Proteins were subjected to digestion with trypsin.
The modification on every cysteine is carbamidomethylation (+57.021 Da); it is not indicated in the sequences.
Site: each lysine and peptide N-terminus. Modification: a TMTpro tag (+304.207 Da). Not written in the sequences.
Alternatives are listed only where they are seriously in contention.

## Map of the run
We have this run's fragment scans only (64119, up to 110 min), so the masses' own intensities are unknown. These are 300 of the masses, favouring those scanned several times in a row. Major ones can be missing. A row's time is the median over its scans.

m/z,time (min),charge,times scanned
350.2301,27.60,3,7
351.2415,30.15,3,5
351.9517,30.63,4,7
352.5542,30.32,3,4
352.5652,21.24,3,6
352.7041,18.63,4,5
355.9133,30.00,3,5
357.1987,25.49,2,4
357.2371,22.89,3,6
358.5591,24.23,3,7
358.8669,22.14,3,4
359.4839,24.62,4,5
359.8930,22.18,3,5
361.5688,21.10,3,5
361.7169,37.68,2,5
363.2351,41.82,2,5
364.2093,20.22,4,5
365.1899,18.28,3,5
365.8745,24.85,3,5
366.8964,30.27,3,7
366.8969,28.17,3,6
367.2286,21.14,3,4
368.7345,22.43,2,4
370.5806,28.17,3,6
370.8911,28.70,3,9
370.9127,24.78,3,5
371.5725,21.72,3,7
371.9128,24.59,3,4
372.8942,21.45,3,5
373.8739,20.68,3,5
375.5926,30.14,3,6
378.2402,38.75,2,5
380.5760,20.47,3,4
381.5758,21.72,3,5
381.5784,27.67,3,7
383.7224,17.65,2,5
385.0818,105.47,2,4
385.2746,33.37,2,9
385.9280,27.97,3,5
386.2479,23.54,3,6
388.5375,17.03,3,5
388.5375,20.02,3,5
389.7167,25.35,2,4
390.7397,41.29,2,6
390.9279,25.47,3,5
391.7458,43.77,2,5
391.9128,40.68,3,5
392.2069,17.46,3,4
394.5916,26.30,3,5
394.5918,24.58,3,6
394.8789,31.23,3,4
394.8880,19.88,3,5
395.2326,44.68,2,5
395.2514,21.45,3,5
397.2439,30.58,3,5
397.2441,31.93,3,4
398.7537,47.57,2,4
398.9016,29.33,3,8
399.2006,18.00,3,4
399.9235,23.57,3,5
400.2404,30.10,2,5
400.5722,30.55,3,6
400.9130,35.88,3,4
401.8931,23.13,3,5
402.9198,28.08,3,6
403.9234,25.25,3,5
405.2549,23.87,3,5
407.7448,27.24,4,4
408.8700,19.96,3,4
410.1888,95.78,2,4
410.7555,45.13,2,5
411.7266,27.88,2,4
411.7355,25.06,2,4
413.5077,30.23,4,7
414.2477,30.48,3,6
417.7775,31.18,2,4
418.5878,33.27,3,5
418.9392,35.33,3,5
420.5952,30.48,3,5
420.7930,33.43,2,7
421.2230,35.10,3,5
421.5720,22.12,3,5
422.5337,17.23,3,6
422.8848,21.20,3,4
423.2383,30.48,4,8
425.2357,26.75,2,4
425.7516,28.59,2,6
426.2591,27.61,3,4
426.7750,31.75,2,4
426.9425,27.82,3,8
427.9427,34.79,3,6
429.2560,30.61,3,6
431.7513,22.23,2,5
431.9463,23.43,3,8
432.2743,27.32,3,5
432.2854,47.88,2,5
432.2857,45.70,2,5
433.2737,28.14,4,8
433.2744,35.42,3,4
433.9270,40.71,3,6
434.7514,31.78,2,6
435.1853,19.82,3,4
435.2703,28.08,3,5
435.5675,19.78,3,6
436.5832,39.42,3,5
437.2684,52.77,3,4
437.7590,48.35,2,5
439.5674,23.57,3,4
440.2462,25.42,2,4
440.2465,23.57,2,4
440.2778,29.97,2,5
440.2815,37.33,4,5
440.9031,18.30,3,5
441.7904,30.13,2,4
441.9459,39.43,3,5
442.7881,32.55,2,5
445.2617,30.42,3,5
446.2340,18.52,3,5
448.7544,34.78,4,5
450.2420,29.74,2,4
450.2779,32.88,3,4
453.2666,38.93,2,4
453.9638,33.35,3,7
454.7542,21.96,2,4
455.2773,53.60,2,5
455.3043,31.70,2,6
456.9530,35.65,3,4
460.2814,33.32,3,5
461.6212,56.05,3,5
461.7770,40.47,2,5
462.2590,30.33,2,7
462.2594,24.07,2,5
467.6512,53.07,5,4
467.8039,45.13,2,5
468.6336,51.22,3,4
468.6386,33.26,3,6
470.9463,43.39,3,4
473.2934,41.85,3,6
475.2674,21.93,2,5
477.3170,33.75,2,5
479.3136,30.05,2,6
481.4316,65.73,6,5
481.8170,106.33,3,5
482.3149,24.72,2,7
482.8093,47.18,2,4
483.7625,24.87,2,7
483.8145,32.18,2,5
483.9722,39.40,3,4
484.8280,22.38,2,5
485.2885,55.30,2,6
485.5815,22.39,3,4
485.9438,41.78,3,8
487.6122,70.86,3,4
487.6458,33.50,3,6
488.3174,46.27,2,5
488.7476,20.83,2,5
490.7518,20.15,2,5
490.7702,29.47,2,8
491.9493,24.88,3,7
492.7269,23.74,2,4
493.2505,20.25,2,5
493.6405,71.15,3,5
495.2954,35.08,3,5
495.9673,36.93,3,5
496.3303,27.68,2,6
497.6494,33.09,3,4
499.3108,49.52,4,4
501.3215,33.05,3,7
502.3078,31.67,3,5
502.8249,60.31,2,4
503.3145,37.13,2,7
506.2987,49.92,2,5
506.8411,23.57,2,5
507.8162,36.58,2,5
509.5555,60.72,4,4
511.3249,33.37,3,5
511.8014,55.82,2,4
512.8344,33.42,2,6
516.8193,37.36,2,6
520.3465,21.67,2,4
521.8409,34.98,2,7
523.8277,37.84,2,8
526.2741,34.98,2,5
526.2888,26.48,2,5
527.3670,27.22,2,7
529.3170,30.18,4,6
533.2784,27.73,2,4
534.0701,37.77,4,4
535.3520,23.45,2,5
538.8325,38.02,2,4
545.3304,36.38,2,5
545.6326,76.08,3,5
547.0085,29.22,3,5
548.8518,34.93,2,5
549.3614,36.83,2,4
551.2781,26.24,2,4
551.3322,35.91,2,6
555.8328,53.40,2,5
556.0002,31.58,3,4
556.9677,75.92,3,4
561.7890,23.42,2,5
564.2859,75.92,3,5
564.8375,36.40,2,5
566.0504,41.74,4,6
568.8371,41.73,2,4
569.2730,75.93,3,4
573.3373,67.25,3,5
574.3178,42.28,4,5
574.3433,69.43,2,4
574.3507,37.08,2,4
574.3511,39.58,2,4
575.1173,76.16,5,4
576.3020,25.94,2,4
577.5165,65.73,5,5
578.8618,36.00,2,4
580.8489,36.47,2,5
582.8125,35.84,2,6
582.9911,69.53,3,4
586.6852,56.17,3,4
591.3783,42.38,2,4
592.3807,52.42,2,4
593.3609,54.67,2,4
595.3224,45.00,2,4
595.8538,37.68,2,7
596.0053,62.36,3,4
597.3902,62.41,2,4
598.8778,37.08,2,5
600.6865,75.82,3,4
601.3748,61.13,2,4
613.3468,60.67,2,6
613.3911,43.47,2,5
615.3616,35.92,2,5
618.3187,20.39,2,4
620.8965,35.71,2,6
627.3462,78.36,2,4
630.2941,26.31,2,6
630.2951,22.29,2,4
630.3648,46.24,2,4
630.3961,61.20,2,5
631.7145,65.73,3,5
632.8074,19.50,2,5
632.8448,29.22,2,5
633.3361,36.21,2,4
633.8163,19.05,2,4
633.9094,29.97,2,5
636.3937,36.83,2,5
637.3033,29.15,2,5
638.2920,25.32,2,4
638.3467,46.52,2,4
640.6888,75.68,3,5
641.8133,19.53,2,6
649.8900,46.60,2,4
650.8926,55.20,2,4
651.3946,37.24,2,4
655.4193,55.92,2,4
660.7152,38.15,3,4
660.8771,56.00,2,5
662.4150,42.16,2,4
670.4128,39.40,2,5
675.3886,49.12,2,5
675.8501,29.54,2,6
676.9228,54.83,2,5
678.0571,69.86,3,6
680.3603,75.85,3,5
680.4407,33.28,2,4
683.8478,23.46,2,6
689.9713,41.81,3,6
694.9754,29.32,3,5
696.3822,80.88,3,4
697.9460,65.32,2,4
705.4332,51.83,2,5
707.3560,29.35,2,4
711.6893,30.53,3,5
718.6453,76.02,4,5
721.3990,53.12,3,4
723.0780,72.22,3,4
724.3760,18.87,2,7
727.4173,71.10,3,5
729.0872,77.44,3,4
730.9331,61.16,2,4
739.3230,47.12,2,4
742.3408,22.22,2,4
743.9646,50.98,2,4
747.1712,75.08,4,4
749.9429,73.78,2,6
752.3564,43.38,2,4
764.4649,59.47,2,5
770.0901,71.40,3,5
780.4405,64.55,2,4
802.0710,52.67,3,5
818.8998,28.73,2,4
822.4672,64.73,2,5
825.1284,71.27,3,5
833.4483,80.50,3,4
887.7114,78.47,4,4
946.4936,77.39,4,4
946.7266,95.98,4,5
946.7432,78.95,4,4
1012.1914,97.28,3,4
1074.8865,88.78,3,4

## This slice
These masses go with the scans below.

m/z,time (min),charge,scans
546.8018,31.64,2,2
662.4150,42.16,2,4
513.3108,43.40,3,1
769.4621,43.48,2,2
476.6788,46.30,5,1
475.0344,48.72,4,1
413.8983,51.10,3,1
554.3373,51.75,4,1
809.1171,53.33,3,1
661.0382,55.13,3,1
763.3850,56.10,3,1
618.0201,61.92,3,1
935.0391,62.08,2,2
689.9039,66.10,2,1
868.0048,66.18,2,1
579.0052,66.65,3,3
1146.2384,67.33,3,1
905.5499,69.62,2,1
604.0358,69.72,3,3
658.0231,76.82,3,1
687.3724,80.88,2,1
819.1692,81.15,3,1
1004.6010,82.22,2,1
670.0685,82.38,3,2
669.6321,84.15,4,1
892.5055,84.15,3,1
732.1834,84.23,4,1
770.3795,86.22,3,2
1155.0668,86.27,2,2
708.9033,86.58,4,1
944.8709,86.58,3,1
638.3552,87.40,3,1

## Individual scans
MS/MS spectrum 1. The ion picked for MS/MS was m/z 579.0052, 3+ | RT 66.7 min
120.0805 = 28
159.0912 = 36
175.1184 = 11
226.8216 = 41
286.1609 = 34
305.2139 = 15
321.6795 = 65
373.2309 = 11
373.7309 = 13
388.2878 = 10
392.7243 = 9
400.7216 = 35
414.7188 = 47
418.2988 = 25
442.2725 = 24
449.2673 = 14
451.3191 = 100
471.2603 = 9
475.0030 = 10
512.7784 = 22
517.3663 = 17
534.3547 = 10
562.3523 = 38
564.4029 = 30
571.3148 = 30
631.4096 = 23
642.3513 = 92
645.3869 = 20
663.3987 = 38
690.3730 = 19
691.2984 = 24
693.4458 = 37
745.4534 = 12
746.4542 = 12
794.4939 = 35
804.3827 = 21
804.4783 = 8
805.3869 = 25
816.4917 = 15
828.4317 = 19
Possible peptides:
1. HEAWITLEK (99%)
Fragment ions: 159.0912 [Imm-W]; 286.1609 [b2++]; 305.2139 [whole tag]; 321.6795 [b3++]; 414.7188 [b4++]; 442.2725 [b1+]; 451.3191 [y1+]; 471.2603 [b5++]; 512.7784 [b6-H2O++]; 562.3523 [y2-H2O+]; 571.3148 [b2+]; 642.3513 [b3+]; 693.4458 [y3+]; 794.4939 [y4+]; 828.4317 [b4+]
Apparently also in the isolation window: LVNNAILGGTDADR (3+), giving 175.1184 [y1+]; 517.3663 [b2+]; 631.4096 [b3+]; 691.2984 [y7+]; 745.4534 [b4+]; 804.3827 [y8+]; 816.4917 [b5+]

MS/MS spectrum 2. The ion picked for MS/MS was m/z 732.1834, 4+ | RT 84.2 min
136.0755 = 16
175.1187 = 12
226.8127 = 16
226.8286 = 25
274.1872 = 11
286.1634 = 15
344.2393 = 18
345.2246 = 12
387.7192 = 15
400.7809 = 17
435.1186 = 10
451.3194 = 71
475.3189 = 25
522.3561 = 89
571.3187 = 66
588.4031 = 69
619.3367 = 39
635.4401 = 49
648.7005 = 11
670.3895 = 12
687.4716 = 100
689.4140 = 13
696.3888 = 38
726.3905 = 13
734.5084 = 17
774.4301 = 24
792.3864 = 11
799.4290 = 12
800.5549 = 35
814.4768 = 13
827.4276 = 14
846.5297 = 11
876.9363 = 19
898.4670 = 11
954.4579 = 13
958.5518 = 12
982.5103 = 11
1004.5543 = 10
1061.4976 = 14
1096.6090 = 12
Possible peptides:
1. AVIVIM[+15.9949]GDDPKEDLAVLAK (99%)
Fragment ions: 435.1186 [int M[+15.9949]GDD]; 451.3194 [y1+]; 475.3189 [b2+]; 522.3561 [y2+]; 588.4031 [b3+]; 635.4401 [y3+]; 687.4716 [b4+]; 734.5084 [y4+]; 774.4301 [int DPKE]; 800.5549 [b5+]; 846.5297 [y10++]; 958.5518 [int PKEDLA]; 1004.5543 [b13++]; 1096.6090 [b15++]

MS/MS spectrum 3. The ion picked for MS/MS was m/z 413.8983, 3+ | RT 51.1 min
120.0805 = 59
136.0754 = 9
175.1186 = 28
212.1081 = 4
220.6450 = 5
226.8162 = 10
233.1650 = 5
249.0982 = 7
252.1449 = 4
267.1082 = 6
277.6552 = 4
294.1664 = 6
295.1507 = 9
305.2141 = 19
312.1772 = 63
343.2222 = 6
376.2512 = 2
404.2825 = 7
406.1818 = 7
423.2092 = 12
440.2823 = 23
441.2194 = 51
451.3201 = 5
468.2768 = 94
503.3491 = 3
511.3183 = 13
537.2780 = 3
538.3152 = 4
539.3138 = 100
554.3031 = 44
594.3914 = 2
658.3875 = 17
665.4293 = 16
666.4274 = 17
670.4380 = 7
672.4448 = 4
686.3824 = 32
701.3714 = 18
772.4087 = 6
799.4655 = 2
Possible peptides:
1. YAFIEHR (99%)
Fragment ions: 120.0805 [Imm-F]; 136.0754 [Imm-Y]; 175.1186 [y1+]; 212.1081 [y3-H2O++]; 249.0982 [int EH-H2O]; 267.1082 [int EH]; 277.6552 [y4++]; 294.1664 [y2-H2O+]; 295.1507 [y2-NH3+]; 305.2141 [whole tag]; 312.1772 [y2+]; 423.2092 [y3-H2O+]; 440.2823 [a1+]; 441.2194 [y3+]; 468.2768 [b1+]; 511.3183 [a2+]; 537.2780 [y4-NH3+]; 539.3138 [b2+]; 554.3031 [y4+]; 658.3875 [a3+]; 686.3824 [b3+]; 701.3714 [y5+]; 772.4087 [y6+]; 799.4655 [b4+]

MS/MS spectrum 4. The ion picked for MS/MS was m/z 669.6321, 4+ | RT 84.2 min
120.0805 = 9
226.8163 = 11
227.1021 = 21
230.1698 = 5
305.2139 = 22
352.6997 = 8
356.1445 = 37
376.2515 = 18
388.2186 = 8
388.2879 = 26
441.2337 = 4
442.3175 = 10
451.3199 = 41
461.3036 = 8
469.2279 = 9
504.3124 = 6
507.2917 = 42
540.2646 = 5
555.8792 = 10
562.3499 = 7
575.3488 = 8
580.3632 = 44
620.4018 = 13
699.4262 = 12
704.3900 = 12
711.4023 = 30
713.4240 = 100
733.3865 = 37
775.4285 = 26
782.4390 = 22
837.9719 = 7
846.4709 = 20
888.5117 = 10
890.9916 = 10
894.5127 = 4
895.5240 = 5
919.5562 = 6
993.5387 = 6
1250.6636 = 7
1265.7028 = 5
Possible peptides:
1. AMPELFKPEEIAMEK (99%)
Fragment ions: 120.0805 [Imm-F]; 227.1021 [int PE]; 305.2139 [whole tag]; 356.1445 [int PEE]; 376.2515 [b1+]; 451.3199 [y1+]; 469.2279 [int PEEI]; 507.2917 [b2+]; 540.2646 [int PEEIA]; 562.3499 [y2-H2O+]; 580.3632 [y2+]; 711.4023 [y3+]; 713.4240 [b7++]; 733.3865 [b4+]; 782.4390 [y4+]; 846.4709 [b5+]; 890.9916 [b10++]; 895.5240 [y5+]; 919.5562 [int PELFK]; 993.5387 [b6+]; 1250.6636 [y8+]

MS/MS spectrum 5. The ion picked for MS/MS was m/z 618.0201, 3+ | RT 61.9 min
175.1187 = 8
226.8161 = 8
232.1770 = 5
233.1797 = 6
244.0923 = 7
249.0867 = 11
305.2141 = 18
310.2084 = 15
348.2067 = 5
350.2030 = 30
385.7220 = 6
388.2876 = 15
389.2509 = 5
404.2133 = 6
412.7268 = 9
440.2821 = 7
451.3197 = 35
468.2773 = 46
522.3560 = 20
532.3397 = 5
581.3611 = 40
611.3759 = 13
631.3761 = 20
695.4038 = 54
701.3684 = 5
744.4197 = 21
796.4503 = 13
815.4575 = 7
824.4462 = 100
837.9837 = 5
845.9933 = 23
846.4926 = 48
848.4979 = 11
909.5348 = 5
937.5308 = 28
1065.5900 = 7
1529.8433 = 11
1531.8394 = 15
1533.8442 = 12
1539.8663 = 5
Possible peptides:
1. YINELQAN[-17.0265]PAK (70%)
Fragment ions: 244.0923 [int NE]; 305.2141 [whole tag]; 310.2084 [y3++]; 350.2030 [y4-NH3++]; 385.7220 [y5-NH3++]; 440.2821 [a1+]; 451.3197 [y1+]; 468.2773 [b1+]; 522.3560 [y2+]; 581.3611 [b2+]; 695.4038 [b3+]; 796.4503 [a4+]; 824.4462 [b4+]; 909.5348 [a5+]; 937.5308 [b5+]; 1065.5900 [b6+]

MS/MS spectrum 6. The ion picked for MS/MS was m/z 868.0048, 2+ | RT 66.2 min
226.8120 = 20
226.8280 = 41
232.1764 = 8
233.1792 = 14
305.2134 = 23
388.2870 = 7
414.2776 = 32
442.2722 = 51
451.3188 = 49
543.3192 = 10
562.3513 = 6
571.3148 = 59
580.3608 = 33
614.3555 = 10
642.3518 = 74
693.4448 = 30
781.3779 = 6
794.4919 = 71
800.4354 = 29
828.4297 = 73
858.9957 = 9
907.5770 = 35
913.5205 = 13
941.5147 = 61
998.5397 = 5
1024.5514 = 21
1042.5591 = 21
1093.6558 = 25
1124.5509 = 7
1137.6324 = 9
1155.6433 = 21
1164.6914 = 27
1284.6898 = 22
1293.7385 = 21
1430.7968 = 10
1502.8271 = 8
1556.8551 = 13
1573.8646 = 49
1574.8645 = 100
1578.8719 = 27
Same neutral mass as scan 1, at another charge and at about the same time. The peaks in common include that scan's b1+, b2+, b3+, b4+, y1+, y3+ and y4+.
Possible peptides:
1. HEAWITLEK (99%)
Fragment ions: 305.2134 [whole tag]; 414.2776 [a1+]; 442.2722 [b1+]; 451.3188 [y1+]; 543.3192 [a2+]; 562.3513 [y2-H2O+]; 571.3148 [b2+]; 580.3608 [y2+]; 614.3555 [a3+]; 642.3518 [b3+]; 693.4448 [y3+]; 794.4919 [y4+]; 800.4354 [a4+]; 828.4297 [b4+]; 858.9957 [p-H2O++]; 907.5770 [y5+]; 913.5205 [a5+]; 941.5147 [b5+]; 1024.5514 [b6-H2O+]; 1042.5591 [b6+]; 1093.6558 [y6+]; 1137.6324 [b7-H2O+]; 1155.6433 [b7+]; 1164.6914 [y7+]; 1284.6898 [b8+]; 1293.7385 [y8+]

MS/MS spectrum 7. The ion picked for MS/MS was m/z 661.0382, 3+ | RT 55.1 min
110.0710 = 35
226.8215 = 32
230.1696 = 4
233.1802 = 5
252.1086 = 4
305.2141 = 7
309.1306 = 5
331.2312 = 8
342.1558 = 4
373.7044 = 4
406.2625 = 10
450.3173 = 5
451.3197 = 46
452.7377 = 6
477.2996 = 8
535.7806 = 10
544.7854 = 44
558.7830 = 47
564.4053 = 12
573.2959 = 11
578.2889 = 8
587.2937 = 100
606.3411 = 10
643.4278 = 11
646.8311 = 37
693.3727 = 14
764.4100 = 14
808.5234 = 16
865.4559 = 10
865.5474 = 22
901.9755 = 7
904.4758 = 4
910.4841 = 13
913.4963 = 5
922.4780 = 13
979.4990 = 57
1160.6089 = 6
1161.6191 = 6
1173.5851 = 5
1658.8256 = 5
Possible peptides:
1. TAESATGGHGFPLK (99%)
Fragment ions: 110.0710 [Imm-H]; 252.1086 [int GGH]; 305.2141 [whole tag]; 309.1306 [int GGHG]; 331.2312 [y3++]; 342.1558 [int HGF]; 406.2625 [b1+]; 451.3197 [y1+]; 477.2996 [b2+]; 558.7830 [b9++]; 564.4053 [y2+]; 578.2889 [b10-H2O++]; 587.2937 [b10++]; 606.3411 [b3+]; 693.3727 [b4+]; 764.4100 [b5+]; 808.5234 [y4+]; 865.4559 [b6+]; 865.5474 [y5+]; 904.4758 [b7-H2O+]; 922.4780 [b7+]; 979.4990 [b8+]; 1173.5851 [b10+]

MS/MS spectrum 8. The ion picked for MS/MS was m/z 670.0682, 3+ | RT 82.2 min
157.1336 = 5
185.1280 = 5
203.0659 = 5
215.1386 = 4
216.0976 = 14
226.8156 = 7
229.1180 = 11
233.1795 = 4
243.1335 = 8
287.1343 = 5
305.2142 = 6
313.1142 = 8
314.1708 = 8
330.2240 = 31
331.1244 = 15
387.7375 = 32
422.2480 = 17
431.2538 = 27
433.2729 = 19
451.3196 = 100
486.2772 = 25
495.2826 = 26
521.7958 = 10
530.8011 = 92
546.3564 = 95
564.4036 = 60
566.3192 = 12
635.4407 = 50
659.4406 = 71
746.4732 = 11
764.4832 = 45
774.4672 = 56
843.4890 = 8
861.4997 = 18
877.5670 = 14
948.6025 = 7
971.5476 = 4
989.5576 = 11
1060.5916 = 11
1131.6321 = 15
Possible peptides:
1. GALIDSQAAIEALK (99%)
Fragment ions: 157.1336 [int AL-CO]; 185.1280 [int AL]; 203.0659 [int DS]; 215.1386 [int IE-CO]; 216.0976 [int SQ]; 229.1180 [int ID]; 243.1335 [int IE]; 287.1343 [int SQA]; 305.2142 [whole tag]; 313.1142 [int DSQ-H2O]; 314.1708 [int AIE]; 331.1244 [int DSQ]; 433.2729 [b2+]; 451.3196 [y1+]; 546.3564 [b3+]; 564.4036 [y2+]; 635.4407 [y3+]; 659.4406 [b4+]; 746.4732 [y4-H2O+]; 764.4832 [y4+]; 774.4672 [b5+]; 843.4890 [b6-H2O+]; 861.4997 [b6+]; 877.5670 [y5+]; 948.6025 [y6+]; 971.5476 [b7-H2O+]; 989.5576 [b7+]; 1060.5916 [b8+]; 1131.6321 [b9+]

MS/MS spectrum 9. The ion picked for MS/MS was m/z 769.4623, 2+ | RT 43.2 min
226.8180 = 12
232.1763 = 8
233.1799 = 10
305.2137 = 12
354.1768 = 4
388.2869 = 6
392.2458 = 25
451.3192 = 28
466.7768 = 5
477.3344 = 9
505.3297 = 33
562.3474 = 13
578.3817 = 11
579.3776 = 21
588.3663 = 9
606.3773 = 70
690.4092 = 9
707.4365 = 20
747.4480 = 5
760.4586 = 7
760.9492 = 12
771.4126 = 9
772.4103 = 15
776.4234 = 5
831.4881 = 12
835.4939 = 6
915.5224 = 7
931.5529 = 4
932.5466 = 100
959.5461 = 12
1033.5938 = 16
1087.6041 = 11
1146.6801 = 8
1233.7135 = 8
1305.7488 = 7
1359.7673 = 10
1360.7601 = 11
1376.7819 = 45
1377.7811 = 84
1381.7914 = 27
Possible peptides:
1. SLTPQQQK (99%)
Fragment ions: 305.2137 [whole tag]; 354.1768 [int PQQ]; 392.2458 [b1+]; 451.3192 [y1+]; 466.7768 [y5++]; 477.3344 [a2+]; 505.3297 [b2+]; 562.3474 [y2-NH3+]; 578.3817 [a3+]; 579.3776 [y2+]; 588.3663 [b3-H2O+]; 606.3773 [b3+]; 690.4092 [y3-NH3+]; 707.4365 [y3+]; 760.4586 [p-H2O++]; 760.9492 [p-NH3++]; 831.4881 [b5+]; 835.4939 [y4+]; 915.5224 [y5-NH3+]; 931.5529 [a6+]; 932.5466 [y5+]; 959.5461 [b6+]; 1033.5938 [y6+]; 1087.6041 [b7+]; 1146.6801 [y7+]

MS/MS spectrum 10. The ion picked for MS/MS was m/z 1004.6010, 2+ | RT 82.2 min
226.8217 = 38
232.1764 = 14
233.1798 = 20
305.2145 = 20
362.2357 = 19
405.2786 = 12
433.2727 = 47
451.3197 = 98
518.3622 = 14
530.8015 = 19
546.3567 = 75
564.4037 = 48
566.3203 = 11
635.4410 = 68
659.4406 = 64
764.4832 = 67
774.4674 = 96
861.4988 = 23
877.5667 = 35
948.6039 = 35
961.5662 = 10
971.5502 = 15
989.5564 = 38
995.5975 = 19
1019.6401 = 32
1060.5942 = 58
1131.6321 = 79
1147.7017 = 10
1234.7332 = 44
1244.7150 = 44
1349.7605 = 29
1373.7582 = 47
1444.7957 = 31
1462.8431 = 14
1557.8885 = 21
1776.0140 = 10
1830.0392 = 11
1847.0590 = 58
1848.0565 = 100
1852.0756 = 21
The same neutral mass as scan 8, at another charge and at about the same time. Recurring here: that scan's b8+, b9+, y1+, y2+, y3+, y4+, y5+ and y6+.
Possible peptides:
1. GALIDSQAAIEALK (99%)
Fragment ions: 305.2145 [whole tag]; 362.2357 [b1+]; 405.2786 [a2+]; 433.2727 [b2+]; 451.3197 [y1+]; 518.3622 [a3+]; 546.3567 [b3+]; 564.4037 [y2+]; 635.4410 [y3+]; 659.4406 [b4+]; 764.4832 [y4+]; 774.4674 [b5+]; 861.4988 [b6+]; 877.5667 [y5+]; 948.6039 [y6+]; 961.5662 [a7+]; 971.5502 [b7-H2O+]; 989.5564 [b7+]; 995.5975 [p-H2O++]; 1019.6401 [y7+]; 1060.5942 [b8+]; 1131.6321 [b9+]; 1147.7017 [y8+]; 1234.7332 [y9+]; 1244.7150 [b10+]; 1349.7605 [y10+]; 1373.7582 [b11+]; 1444.7957 [b12+]; 1462.8431 [y11+]; 1557.8885 [b13+]

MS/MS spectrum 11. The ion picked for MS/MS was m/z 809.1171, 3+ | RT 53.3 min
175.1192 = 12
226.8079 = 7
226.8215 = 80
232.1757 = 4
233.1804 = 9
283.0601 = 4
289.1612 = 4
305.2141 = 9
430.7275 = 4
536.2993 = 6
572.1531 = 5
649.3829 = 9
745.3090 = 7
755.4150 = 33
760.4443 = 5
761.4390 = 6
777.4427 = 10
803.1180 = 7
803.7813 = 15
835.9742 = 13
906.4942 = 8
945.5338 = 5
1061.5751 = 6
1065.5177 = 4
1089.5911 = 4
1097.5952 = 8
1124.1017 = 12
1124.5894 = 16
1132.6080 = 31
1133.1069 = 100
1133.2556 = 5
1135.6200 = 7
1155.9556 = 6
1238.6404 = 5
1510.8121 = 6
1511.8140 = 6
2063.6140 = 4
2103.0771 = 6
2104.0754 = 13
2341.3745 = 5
Possible peptides:
1. GSSLQQ[+0.9840]GFQKPAQAVNR (95%)
Fragment ions: 175.1192 [y1+]; 289.1612 [y2+]; 305.2141 [whole tag]; 536.2993 [b3+]; 649.3829 [b4+]; 755.4150 [y7+]; 760.4443 [y11++]; 777.4427 [b5+]; 803.1180 [p-H2O+++]; 835.9742 [b10++]; 906.4942 [b6+]; 945.5338 [y14++]; 1238.6404 [b9+]

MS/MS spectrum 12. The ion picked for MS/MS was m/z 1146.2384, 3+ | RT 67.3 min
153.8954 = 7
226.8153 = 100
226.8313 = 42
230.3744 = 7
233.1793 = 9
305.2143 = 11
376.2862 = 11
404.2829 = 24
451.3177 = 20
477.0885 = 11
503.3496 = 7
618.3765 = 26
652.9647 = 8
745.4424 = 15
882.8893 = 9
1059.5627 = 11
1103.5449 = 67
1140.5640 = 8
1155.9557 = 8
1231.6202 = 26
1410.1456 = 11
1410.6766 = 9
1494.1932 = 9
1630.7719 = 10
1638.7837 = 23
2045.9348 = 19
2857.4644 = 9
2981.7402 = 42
Possible peptides:
1. VVDQQNAGDPAYRPMAGNFANSCAFK (60%)
Fragment ions: 305.2143 [whole tag]; 376.2862 [a1+]; 404.2829 [b1+]; 451.3177 [y1+]; 503.3496 [b2+]; 618.3765 [b3+]; 1059.5627 [b7+]; 1103.5449 [y17++]; 1140.5640 [p-NH3+++]; 1231.6202 [b9+]

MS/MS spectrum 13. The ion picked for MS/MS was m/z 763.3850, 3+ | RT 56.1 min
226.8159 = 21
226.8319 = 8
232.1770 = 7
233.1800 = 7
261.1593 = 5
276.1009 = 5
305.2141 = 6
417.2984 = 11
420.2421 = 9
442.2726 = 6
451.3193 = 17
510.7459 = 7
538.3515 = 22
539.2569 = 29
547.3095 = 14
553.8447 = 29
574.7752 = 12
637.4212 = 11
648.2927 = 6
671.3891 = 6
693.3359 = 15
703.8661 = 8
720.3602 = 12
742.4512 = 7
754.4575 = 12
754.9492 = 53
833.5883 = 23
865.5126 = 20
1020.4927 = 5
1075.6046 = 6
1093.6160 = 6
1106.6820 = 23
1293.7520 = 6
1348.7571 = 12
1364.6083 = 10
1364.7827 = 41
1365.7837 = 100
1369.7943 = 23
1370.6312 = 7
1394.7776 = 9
Possible peptides:
1. HYDWNGAM[+15.9949]QPMVSK (99%)
Fragment ions: 276.1009 [int GAM[+15.9949]]; 305.2141 [whole tag]; 442.2726 [b1+]; 451.3193 [y1+]; 510.7459 [b5++]; 538.3515 [y2+]; 539.2569 [b6++]; 574.7752 [b7++]; 637.4212 [y3+]; 648.2927 [b8++]; 720.3602 [b3+]; 865.5126 [y5+]; 1020.4927 [b5+]
Apparently also in the isolation window: DASDLLRK (2+), giving 693.3359 [b4+]; 833.5883 [y4+]; 1075.6046 [b7+]; 1106.6820 [y7+]

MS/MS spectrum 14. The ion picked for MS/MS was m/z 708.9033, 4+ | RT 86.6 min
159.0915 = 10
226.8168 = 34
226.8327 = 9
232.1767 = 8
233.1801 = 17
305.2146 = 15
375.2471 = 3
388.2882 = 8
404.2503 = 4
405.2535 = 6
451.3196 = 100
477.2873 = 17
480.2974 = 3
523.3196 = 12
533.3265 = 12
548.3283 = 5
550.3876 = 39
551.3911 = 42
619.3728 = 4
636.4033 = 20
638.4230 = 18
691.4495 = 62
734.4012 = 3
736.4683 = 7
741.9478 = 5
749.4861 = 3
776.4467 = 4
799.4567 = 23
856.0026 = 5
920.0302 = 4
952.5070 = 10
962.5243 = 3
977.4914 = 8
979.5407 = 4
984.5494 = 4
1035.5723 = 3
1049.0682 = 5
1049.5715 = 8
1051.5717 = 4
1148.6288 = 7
Possible peptides:
1. AFLIDDAKDIQEEWVK (99%)
Fragment ions: 159.0915 [Imm-W]; 305.2146 [whole tag]; 451.3196 [y1+]; 523.3196 [b2+]; 550.3876 [y2+]; 619.3728 [int DAK]; 636.4033 [b3+]; 734.4012 [int DDAK]; 736.4683 [y3+]; 741.9478 [b8++]; 749.4861 [b4+]; 799.4567 [b9++]; 856.0026 [b10++]; 920.0302 [b11++]; 979.5407 [b6+]; 984.5494 [b12++]; 1049.0682 [b13++]; 1049.5715 [b13++ 13C]

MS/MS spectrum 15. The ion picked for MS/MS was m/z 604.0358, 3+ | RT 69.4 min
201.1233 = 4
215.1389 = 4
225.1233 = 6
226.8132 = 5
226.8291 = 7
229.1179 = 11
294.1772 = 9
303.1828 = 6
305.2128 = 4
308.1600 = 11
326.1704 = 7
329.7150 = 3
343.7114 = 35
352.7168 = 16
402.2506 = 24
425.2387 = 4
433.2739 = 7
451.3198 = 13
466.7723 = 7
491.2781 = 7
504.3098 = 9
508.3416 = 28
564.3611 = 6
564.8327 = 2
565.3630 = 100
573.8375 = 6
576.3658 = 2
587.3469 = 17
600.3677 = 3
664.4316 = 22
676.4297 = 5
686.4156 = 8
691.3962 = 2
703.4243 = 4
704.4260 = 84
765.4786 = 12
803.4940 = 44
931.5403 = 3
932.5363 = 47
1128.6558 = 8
Possible peptides:
1. QATVVELTVGGK (99%)
Fragment ions: 201.1233 [int TV]; 215.1389 [int LT]; 229.1179 [int VE]; 305.2128 [whole tag]; 433.2739 [b1+]; 451.3198 [y1+]; 504.3098 [b2+]; 508.3416 [y2+]; 565.3630 [y3+]; 587.3469 [b3-H2O+]; 664.4316 [y4+]; 676.4297 [a4+]; 686.4156 [b4-H2O+]; 704.4260 [b4+]; 765.4786 [y5+]; 803.4940 [b5+]; 932.5363 [b6+]; 1128.6558 [b8-H2O+]

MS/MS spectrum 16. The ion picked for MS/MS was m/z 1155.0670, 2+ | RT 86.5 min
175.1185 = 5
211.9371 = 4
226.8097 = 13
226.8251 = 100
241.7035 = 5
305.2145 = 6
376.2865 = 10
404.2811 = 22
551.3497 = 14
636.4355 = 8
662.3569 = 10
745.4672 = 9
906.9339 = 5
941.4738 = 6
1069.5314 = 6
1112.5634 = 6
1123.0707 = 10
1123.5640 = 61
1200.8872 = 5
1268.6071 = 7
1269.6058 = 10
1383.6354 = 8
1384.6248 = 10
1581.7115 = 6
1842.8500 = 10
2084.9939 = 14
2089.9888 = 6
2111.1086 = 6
Possible peptides:
1. VFIM[+15.9949]DDAEQFMPNYLR (90%)
Fragment ions: 175.1185 [y1+]; 305.2145 [whole tag]; 376.2865 [a1+]; 404.2811 [b1+]; 551.3497 [b2+]; 636.4355 [a3+]; 662.3569 [y5+]; 1112.5634 [b7+]; 1123.0707 [p-CH4SO++]; 1268.6071 [y10+]; 1269.6058 [y10+ 13C]; 1383.6354 [y11+]

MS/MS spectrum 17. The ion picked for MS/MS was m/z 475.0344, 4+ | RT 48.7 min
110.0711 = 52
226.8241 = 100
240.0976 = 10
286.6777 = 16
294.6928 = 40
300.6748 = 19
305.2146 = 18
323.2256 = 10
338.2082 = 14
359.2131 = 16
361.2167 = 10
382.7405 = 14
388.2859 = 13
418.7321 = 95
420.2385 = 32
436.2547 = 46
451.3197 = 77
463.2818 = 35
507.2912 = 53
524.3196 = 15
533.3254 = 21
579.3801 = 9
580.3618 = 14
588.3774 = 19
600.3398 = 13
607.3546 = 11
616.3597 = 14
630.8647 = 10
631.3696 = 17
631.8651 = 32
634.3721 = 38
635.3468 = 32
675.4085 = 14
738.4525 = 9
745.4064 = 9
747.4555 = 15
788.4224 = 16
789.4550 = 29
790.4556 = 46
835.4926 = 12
Possible peptides:
1. ASHAPVLSIHEK (90%)
Fragment ions: 110.0711 [Imm-H]; 300.6748 [b3++]; 305.2146 [whole tag]; 359.2131 [y3++]; 451.3197 [y1+]; 463.2818 [b2+]; 580.3618 [y2+]; 600.3398 [b3+]

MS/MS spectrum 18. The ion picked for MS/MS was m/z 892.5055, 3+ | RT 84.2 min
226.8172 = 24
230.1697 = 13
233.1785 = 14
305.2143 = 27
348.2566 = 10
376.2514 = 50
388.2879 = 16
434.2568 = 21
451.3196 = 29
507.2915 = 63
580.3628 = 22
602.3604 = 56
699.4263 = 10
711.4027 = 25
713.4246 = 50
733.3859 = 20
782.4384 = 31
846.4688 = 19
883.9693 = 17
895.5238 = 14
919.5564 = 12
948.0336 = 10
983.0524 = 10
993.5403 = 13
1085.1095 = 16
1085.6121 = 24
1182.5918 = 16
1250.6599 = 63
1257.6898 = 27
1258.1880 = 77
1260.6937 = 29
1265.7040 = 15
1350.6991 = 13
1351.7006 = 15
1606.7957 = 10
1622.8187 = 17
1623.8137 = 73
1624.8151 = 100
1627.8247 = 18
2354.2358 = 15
The same neutral mass as scan 4, in a different charge state and at about the same time. Shared peaks include that scan's b6+, b7++, y1+, y2+, y3+, y4+, y5+ and y8+.
Possible peptides:
1. AMPELFKPEEIAMEK (99%)
Fragment ions: 305.2143 [whole tag]; 348.2566 [a1+]; 376.2514 [b1+]; 451.3196 [y1+]; 507.2915 [b2+]; 580.3628 [y2+]; 711.4027 [y3+]; 713.4246 [b7++]; 733.3859 [b4+]; 782.4384 [y4+]; 846.4688 [b5+]; 895.5238 [y5+]; 919.5564 [int PELFK]; 983.0524 [b12++]; 993.5403 [b6+]; 1085.1095 [y13++]; 1085.6121 [y13++ 13C]; 1250.6599 [y8+]

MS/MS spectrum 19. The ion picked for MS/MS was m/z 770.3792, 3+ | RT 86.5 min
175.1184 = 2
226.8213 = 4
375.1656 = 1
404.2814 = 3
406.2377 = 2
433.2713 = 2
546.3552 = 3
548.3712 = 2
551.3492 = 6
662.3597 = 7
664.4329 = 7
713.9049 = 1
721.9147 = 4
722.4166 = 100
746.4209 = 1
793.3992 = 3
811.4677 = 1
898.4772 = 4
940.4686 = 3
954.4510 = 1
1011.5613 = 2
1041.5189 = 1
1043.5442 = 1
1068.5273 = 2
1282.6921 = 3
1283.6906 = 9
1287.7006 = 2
The same neutral mass as scan 16, in a different charge state and at about the same time. Shared peaks include that scan's b1+, b2+, y1+ and y5+.
Possible peptides:
1. VFIM[+15.9949]DDAEQFMPNYLR (99%)
Fragment ions: 175.1184 [y1+]; 404.2814 [b1+]; 551.3492 [b2+]; 662.3597 [y5+]; 664.4329 [b3+]; 793.3992 [y6+]; 811.4677 [b4+]; 940.4686 [y7+]; 1041.5189 [b6+]; 1068.5273 [y8+]

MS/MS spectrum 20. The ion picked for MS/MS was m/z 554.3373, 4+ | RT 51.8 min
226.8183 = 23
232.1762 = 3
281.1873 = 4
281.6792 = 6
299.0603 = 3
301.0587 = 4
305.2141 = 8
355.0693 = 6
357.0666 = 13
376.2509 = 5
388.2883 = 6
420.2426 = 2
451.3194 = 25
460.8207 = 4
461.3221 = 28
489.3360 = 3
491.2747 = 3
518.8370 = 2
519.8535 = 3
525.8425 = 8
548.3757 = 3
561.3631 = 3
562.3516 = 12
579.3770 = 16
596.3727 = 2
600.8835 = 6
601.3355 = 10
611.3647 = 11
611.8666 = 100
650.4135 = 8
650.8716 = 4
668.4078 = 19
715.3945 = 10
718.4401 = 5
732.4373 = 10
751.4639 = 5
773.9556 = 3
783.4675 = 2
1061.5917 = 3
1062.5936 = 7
Possible peptides:
1. ALKEGDIQTAQK (99%)
Fragment ions: 281.6792 [y2-NH3++]; 305.2141 [whole tag]; 376.2509 [b1+]; 451.3194 [y1+]; 461.3221 [b3++]; 489.3360 [b2+]; 525.8425 [b4++]; 561.3631 [y2-H2O+]; 562.3516 [y2-NH3+]; 579.3770 [y2+]; 611.8666 [b6++]; 650.4135 [y3+]; 668.4078 [b7++]; 732.4373 [b8++]; 751.4639 [y4+]; 773.9556 [b9-H2O++]

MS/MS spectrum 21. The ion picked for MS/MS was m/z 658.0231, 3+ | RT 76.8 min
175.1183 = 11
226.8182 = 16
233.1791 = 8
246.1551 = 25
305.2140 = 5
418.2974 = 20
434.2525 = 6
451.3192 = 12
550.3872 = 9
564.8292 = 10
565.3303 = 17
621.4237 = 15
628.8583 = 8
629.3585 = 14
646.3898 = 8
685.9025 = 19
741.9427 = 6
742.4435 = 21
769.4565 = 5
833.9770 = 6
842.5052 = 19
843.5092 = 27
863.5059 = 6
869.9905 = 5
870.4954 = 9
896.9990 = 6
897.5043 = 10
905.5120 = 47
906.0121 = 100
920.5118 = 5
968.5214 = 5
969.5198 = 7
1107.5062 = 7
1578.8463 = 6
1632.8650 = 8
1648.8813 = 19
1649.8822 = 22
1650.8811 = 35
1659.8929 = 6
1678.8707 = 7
Possible peptides:
1. IPMCEDGMIAVK (90%)
Fragment ions: 305.2140 [whole tag]; 418.2974 [b1+]; 451.3192 [y1+]; 550.3872 [y2+]; 621.4237 [y3+]; 646.3898 [b3+]; 1107.5062 [b7+]

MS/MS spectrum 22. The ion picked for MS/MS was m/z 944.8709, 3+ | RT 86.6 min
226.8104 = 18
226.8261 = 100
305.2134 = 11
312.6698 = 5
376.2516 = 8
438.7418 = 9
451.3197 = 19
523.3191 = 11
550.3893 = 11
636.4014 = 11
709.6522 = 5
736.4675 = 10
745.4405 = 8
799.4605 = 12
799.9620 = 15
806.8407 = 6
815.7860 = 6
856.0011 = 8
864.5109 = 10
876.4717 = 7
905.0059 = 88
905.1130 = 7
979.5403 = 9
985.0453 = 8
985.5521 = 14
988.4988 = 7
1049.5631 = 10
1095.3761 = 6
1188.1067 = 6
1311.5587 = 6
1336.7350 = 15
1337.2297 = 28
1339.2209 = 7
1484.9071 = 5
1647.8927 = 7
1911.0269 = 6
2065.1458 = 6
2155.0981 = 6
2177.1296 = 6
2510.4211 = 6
The same neutral mass as scan 14, in a different charge state and at about the same time. The peaks in common include that scan's b2+, b3+, b6+, b9++, b10++, y1+, y2+ and y3+.
Possible peptides:
1. AFLIDDAKDIQEEWVK (99%)
Fragment ions: 305.2134 [whole tag]; 376.2516 [b1+]; 451.3197 [y1+]; 523.3191 [b2+]; 550.3893 [y2+]; 636.4014 [b3+]; 736.4675 [y3+]; 799.4605 [b9++]; 799.9620 [b9++ 13C]; 856.0011 [b10++]; 864.5109 [b5+]; 979.5403 [b6+]; 985.0453 [y11++]; 985.5521 [y11++ 13C]

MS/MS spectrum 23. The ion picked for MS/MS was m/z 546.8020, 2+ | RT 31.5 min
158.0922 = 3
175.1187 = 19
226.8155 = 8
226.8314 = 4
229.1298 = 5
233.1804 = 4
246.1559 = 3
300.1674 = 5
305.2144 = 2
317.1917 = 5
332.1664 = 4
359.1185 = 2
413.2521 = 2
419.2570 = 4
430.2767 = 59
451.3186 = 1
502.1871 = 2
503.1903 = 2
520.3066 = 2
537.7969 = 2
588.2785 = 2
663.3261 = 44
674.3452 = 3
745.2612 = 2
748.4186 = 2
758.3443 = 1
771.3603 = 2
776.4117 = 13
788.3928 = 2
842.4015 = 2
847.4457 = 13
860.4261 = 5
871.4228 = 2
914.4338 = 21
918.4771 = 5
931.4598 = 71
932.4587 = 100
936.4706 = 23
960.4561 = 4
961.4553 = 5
Possible peptides:
1. NEDIAAR (99%)
Fragment ions: 158.0922 [y1-NH3+]; 175.1187 [y1+]; 229.1298 [y2-NH3+]; 246.1559 [y2+]; 300.1674 [y3-NH3+]; 305.2144 [whole tag]; 317.1917 [y3+]; 413.2521 [y4-NH3+]; 419.2570 [b1+]; 430.2767 [y4+]; 520.3066 [a2+]; 537.7969 [p-H2O++]; 663.3261 [b3+]; 674.3452 [y6+]; 748.4186 [a4+]; 776.4117 [b4+]; 847.4457 [b5+]; 918.4771 [b6+]

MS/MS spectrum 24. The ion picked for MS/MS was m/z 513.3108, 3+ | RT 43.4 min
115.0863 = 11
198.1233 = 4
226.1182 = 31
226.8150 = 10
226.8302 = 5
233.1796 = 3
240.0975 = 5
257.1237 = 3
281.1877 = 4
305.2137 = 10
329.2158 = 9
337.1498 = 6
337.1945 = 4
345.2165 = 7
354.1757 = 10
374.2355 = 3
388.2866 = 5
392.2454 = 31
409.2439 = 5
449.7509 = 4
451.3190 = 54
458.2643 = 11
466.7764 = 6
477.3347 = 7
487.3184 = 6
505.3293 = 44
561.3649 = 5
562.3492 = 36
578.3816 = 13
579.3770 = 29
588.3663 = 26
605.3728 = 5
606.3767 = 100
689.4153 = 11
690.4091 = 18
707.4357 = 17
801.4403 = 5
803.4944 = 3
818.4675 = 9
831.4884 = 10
Same neutral mass as scan 9, at another charge and at about the same time. Shared peaks include scan 9's b1+, b2+, b3+, b5+, y1+, y2+, y3+ and y5++.
Possible peptides:
1. SLTPQQQK (99%)
Fragment ions: 198.1233 [int PQ-CO]; 226.1182 [int PQ]; 257.1237 [int QQ]; 305.2137 [whole tag]; 354.1757 [int PQQ]; 392.2454 [b1+]; 451.3190 [y1+]; 458.2643 [y5-NH3++]; 466.7764 [y5++]; 477.3347 [a2+]; 487.3184 [b2-H2O+]; 505.3293 [b2+]; 561.3649 [y2-H2O+]; 562.3492 [y2-NH3+]; 578.3816 [a3+]; 579.3770 [y2+]; 588.3663 [b3-H2O+]; 606.3767 [b3+]; 690.4091 [y3-NH3+]; 707.4357 [y3+]; 803.4944 [a5+]; 818.4675 [y4-NH3+]; 831.4884 [b5+]

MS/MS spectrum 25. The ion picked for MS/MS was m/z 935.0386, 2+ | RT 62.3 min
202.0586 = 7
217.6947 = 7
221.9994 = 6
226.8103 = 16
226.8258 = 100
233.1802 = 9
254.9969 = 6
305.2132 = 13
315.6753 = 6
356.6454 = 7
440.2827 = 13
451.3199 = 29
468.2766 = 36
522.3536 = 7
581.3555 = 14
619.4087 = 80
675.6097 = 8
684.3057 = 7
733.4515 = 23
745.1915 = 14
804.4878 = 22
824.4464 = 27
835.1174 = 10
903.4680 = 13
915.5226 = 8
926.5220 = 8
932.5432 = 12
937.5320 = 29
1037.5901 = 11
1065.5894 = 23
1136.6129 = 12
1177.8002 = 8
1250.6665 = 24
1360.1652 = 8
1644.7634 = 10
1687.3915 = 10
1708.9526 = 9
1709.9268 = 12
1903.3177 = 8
Possible peptides:
1. YINELQANPAK (99%)
Fragment ions: 305.2132 [whole tag]; 440.2827 [a1+]; 451.3199 [y1+]; 468.2766 [b1+]; 522.3536 [y2+]; 581.3555 [b2+]; 619.4087 [y3+]; 733.4515 [y4+]; 804.4878 [y5+]; 824.4464 [b4+]; 915.5226 [y6-NH3+]; 926.5220 [p-NH3++]; 932.5432 [y6+]; 937.5320 [b5+]; 1037.5901 [a6+]; 1065.5894 [b6+]; 1136.6129 [b7+]; 1250.6665 [b8+]

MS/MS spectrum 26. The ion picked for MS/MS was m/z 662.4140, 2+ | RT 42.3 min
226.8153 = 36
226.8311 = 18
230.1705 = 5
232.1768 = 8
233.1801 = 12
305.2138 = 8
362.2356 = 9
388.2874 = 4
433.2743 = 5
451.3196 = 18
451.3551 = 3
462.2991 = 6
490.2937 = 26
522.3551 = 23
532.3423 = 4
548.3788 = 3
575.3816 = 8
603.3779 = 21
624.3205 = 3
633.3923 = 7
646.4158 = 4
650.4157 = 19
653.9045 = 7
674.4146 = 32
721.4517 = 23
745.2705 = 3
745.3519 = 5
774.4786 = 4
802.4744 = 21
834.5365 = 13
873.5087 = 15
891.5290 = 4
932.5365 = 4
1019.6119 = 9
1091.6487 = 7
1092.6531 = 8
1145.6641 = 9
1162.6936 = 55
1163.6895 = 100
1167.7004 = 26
Possible peptides:
1. GQLAQAK (99%)
Fragment ions: 305.2138 [whole tag]; 362.2356 [b1+]; 451.3196 [y1+]; 462.2991 [a2+]; 490.2937 [b2+]; 522.3551 [y2+]; 575.3816 [a3+]; 603.3779 [b3+]; 633.3923 [y3-NH3+]; 646.4158 [a4+]; 650.4157 [y3+]; 653.9045 [p-NH3++]; 674.4146 [b4+]; 721.4517 [y4+]; 774.4786 [a5+]; 802.4744 [b5+]; 834.5365 [y5+]; 873.5087 [b6+]

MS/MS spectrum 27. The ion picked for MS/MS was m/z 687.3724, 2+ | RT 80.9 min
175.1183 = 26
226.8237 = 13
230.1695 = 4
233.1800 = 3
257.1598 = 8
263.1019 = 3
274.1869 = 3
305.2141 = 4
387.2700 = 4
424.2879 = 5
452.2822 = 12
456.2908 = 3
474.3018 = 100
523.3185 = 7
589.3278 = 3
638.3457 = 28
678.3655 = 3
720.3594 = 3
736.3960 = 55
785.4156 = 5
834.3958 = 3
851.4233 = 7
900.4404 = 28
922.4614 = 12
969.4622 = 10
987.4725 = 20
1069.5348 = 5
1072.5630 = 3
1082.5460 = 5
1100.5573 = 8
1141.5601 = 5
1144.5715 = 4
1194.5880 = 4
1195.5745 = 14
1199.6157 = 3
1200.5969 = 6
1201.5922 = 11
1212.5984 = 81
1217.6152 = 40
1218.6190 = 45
Possible peptides:
1. FADFDSLVR (99%)
Fragment ions: 175.1183 [y1+]; 257.1598 [y2-NH3+]; 263.1019 [int DF]; 274.1869 [y2+]; 305.2141 [whole tag]; 387.2700 [y3+]; 424.2879 [a1+]; 452.2822 [b1+]; 456.2908 [y4-H2O+]; 474.3018 [y4+]; 523.3185 [b2+]; 589.3278 [y5+]; 638.3457 [b3+]; 678.3655 [p-H2O++]; 736.3960 [y6+]; 785.4156 [b4+]; 834.3958 [y7-NH3+]; 851.4233 [y7+]; 900.4404 [b5+]; 922.4614 [y8+]; 969.4622 [b6-H2O+]; 987.4725 [b6+]; 1072.5630 [a7+]; 1082.5460 [b7-H2O+]; 1100.5573 [b7+]; 1199.6157 [b8+]

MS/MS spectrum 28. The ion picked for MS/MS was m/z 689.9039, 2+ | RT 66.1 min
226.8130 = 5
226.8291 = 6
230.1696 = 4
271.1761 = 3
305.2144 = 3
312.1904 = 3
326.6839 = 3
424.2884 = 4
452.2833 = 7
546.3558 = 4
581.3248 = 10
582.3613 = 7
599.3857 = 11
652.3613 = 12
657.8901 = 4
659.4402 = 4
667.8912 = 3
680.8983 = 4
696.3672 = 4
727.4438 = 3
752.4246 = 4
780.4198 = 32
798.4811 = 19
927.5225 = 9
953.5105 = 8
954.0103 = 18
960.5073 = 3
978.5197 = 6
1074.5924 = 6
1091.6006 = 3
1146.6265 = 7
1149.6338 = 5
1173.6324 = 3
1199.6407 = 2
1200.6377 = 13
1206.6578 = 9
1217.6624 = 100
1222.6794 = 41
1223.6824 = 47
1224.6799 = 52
Possible peptides:
1. FEAQPTLLR (99%)
Fragment ions: 271.1761 [y2-NH3+]; 305.2144 [whole tag]; 312.1904 [int PTL]; 424.2884 [a1+]; 452.2833 [b1+]; 581.3248 [b2+]; 582.3613 [y5-NH3+]; 599.3857 [y5+]; 652.3613 [b3+]; 680.8983 [p-H2O++]; 727.4438 [y6+]; 752.4246 [a4+]; 780.4198 [b4+]; 798.4811 [y7+]; 927.5225 [y8+]; 960.5073 [b6-H2O+]; 978.5197 [b6+]; 1091.6006 [b7+]

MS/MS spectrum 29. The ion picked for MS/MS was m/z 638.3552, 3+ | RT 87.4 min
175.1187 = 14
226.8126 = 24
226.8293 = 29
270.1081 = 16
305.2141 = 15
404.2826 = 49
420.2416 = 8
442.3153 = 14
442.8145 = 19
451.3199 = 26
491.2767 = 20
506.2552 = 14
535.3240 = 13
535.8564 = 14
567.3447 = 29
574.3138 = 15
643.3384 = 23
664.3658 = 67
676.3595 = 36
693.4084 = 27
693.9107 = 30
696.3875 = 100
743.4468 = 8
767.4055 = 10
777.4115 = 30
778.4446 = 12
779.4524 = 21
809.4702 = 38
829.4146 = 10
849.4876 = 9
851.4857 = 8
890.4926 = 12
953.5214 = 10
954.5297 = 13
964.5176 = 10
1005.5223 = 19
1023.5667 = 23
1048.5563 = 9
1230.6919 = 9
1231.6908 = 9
Possible peptides:
1. VYEIVDLTGLTTER (99%)
Fragment ions: 175.1187 [y1+]; 305.2141 [whole tag]; 404.2826 [b1+]; 506.2552 [y4+]; 567.3447 [b2+]; 676.3595 [y6+]; 696.3875 [b3+]; 777.4115 [y7+]; 809.4702 [b4+]; 890.4926 [y8+]; 1005.5223 [y9+]; 1023.5667 [b6+]

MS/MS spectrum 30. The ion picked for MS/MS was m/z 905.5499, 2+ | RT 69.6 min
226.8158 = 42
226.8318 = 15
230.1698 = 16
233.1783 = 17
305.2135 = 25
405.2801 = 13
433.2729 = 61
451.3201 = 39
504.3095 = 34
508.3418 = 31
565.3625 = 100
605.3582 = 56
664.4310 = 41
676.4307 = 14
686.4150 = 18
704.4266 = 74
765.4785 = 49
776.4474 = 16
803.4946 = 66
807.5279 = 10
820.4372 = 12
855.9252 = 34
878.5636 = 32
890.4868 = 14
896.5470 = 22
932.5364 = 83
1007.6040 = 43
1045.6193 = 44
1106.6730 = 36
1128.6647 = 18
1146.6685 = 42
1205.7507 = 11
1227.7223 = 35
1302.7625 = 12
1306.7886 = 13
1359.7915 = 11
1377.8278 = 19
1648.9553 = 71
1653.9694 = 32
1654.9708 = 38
Same neutral mass as scan 15, in a different charge state and at about the same time. Recurring here: scan 15's b4+, b5+, b6+, y1+, y2+, y3+, y4+ and y5+.
Possible peptides:
1. QATVVELTVGGK (99%)
Fragment ions: 305.2135 [whole tag]; 405.2801 [a1+]; 433.2729 [b1+]; 451.3201 [y1+]; 504.3095 [b2+]; 508.3418 [y2+]; 565.3625 [y3+]; 605.3582 [b3+]; 664.4310 [y4+]; 676.4307 [a4+]; 686.4150 [b4-H2O+]; 704.4266 [b4+]; 765.4785 [y5+]; 803.4946 [b5+]; 878.5636 [y6+]; 896.5470 [p-H2O++]; 932.5364 [b6+]; 1007.6040 [y7+]; 1045.6193 [b7+]; 1106.6730 [y8+]; 1128.6647 [b8-H2O+]; 1146.6685 [b8+]; 1205.7507 [y9+]; 1227.7223 [b9-H2O+]; 1302.7625 [b10+]; 1306.7886 [y10+]; 1359.7915 [b11+]; 1377.8278 [y11+]

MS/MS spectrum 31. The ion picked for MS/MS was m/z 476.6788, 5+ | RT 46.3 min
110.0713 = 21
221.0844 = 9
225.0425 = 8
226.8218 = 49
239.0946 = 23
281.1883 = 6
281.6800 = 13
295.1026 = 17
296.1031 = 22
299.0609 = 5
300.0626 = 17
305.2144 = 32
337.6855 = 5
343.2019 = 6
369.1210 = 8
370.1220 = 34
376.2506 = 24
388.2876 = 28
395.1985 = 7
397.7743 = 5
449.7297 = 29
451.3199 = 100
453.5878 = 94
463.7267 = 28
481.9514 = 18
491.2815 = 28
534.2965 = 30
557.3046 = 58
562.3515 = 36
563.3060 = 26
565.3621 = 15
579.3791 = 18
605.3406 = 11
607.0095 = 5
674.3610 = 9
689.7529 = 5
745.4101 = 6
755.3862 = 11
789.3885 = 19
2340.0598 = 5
Possible peptides:
1. TMHDHKIESLQK (95%)
Fragment ions: 110.0713 [Imm-H]; 281.6800 [y2-NH3++]; 305.2144 [whole tag]; 337.6855 [b3++]; 395.1985 [b4++]; 451.3199 [y1+]; 453.5878 [b6+++]; 463.7267 [b5++]; 491.2815 [b7+++]; 534.2965 [b8+++]; 562.3515 [y2-NH3+]; 563.3060 [b9+++]; 579.3791 [y2+]; 674.3610 [b3+]; 789.3885 [b4+]

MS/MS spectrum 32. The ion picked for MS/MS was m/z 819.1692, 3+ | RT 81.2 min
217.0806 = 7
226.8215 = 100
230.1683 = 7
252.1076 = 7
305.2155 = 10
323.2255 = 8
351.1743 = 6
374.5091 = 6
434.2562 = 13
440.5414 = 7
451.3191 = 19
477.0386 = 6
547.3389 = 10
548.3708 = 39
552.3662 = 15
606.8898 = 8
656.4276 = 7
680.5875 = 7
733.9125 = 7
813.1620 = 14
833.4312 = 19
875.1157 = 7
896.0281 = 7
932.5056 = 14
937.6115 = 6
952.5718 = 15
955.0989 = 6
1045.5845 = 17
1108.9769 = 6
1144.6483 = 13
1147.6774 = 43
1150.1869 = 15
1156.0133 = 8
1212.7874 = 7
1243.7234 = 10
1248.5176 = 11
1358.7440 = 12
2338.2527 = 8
Possible peptides:
1. ELGNDVLVVDKLTK (99%)
Fragment ions: 305.2155 [whole tag]; 434.2562 [b1+]; 451.3191 [y1+]; 547.3389 [b2+]; 552.3662 [y2+]; 606.8898 [y5++]; 656.4276 [y6++]; 813.1620 [p-H2O+++]; 833.4312 [b5+]; 896.0281 [b11++]; 932.5056 [b6+]; 952.5718 [b12++]; 1045.5845 [b7+]; 1144.6483 [b8+]; 1212.7874 [y5+]; 1243.7234 [b9+]; 1358.7440 [b10+]

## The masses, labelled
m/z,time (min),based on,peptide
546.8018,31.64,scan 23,NEDIAAR
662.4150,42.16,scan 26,GQLAQAK
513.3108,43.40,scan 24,SLTPQQQK
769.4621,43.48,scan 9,SLTPQQQK
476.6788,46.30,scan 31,TMHDHKIESLQK
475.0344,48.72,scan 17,ASHAPVLSIHEK
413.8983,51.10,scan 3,YAFIEHR
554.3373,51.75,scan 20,ALKEGDIQTAQK
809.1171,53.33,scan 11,GSSLQQ[+0.9840]GFQKPAQAVNR
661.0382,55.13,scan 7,TAESATGGHGFPLK
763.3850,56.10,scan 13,HYDWNGAM[+15.9949]QPMVSK
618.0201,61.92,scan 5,YINELQAN[-17.0265]PAK (uncertain)
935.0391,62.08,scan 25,YINELQANPAK
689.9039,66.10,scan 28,FEAQPTLLR
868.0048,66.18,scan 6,HEAWITLEK
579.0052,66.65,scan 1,HEAWITLEK
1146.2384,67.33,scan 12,VVDQQNAGDPAYRPMAGNFANSCAFK (uncertain)
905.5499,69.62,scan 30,QATVVELTVGGK
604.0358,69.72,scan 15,QATVVELTVGGK
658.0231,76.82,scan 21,IPMCEDGMIAVK
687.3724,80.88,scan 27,FADFDSLVR
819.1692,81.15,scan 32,ELGNDVLVVDKLTK
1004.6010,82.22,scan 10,GALIDSQAAIEALK
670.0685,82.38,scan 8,GALIDSQAAIEALK
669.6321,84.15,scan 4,AMPELFKPEEIAMEK
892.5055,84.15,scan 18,AMPELFKPEEIAMEK
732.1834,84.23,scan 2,AVIVIM[+15.9949]GDDPKEDLAVLAK
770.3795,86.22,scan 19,VFIM[+15.9949]DDAEQFMPNYLR
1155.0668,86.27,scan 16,VFIM[+15.9949]DDAEQFMPNYLR
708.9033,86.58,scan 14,AFLIDDAKDIQEEWVK
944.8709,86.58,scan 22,AFLIDDAKDIQEEWVK
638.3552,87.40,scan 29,VYEIVDLTGLTTER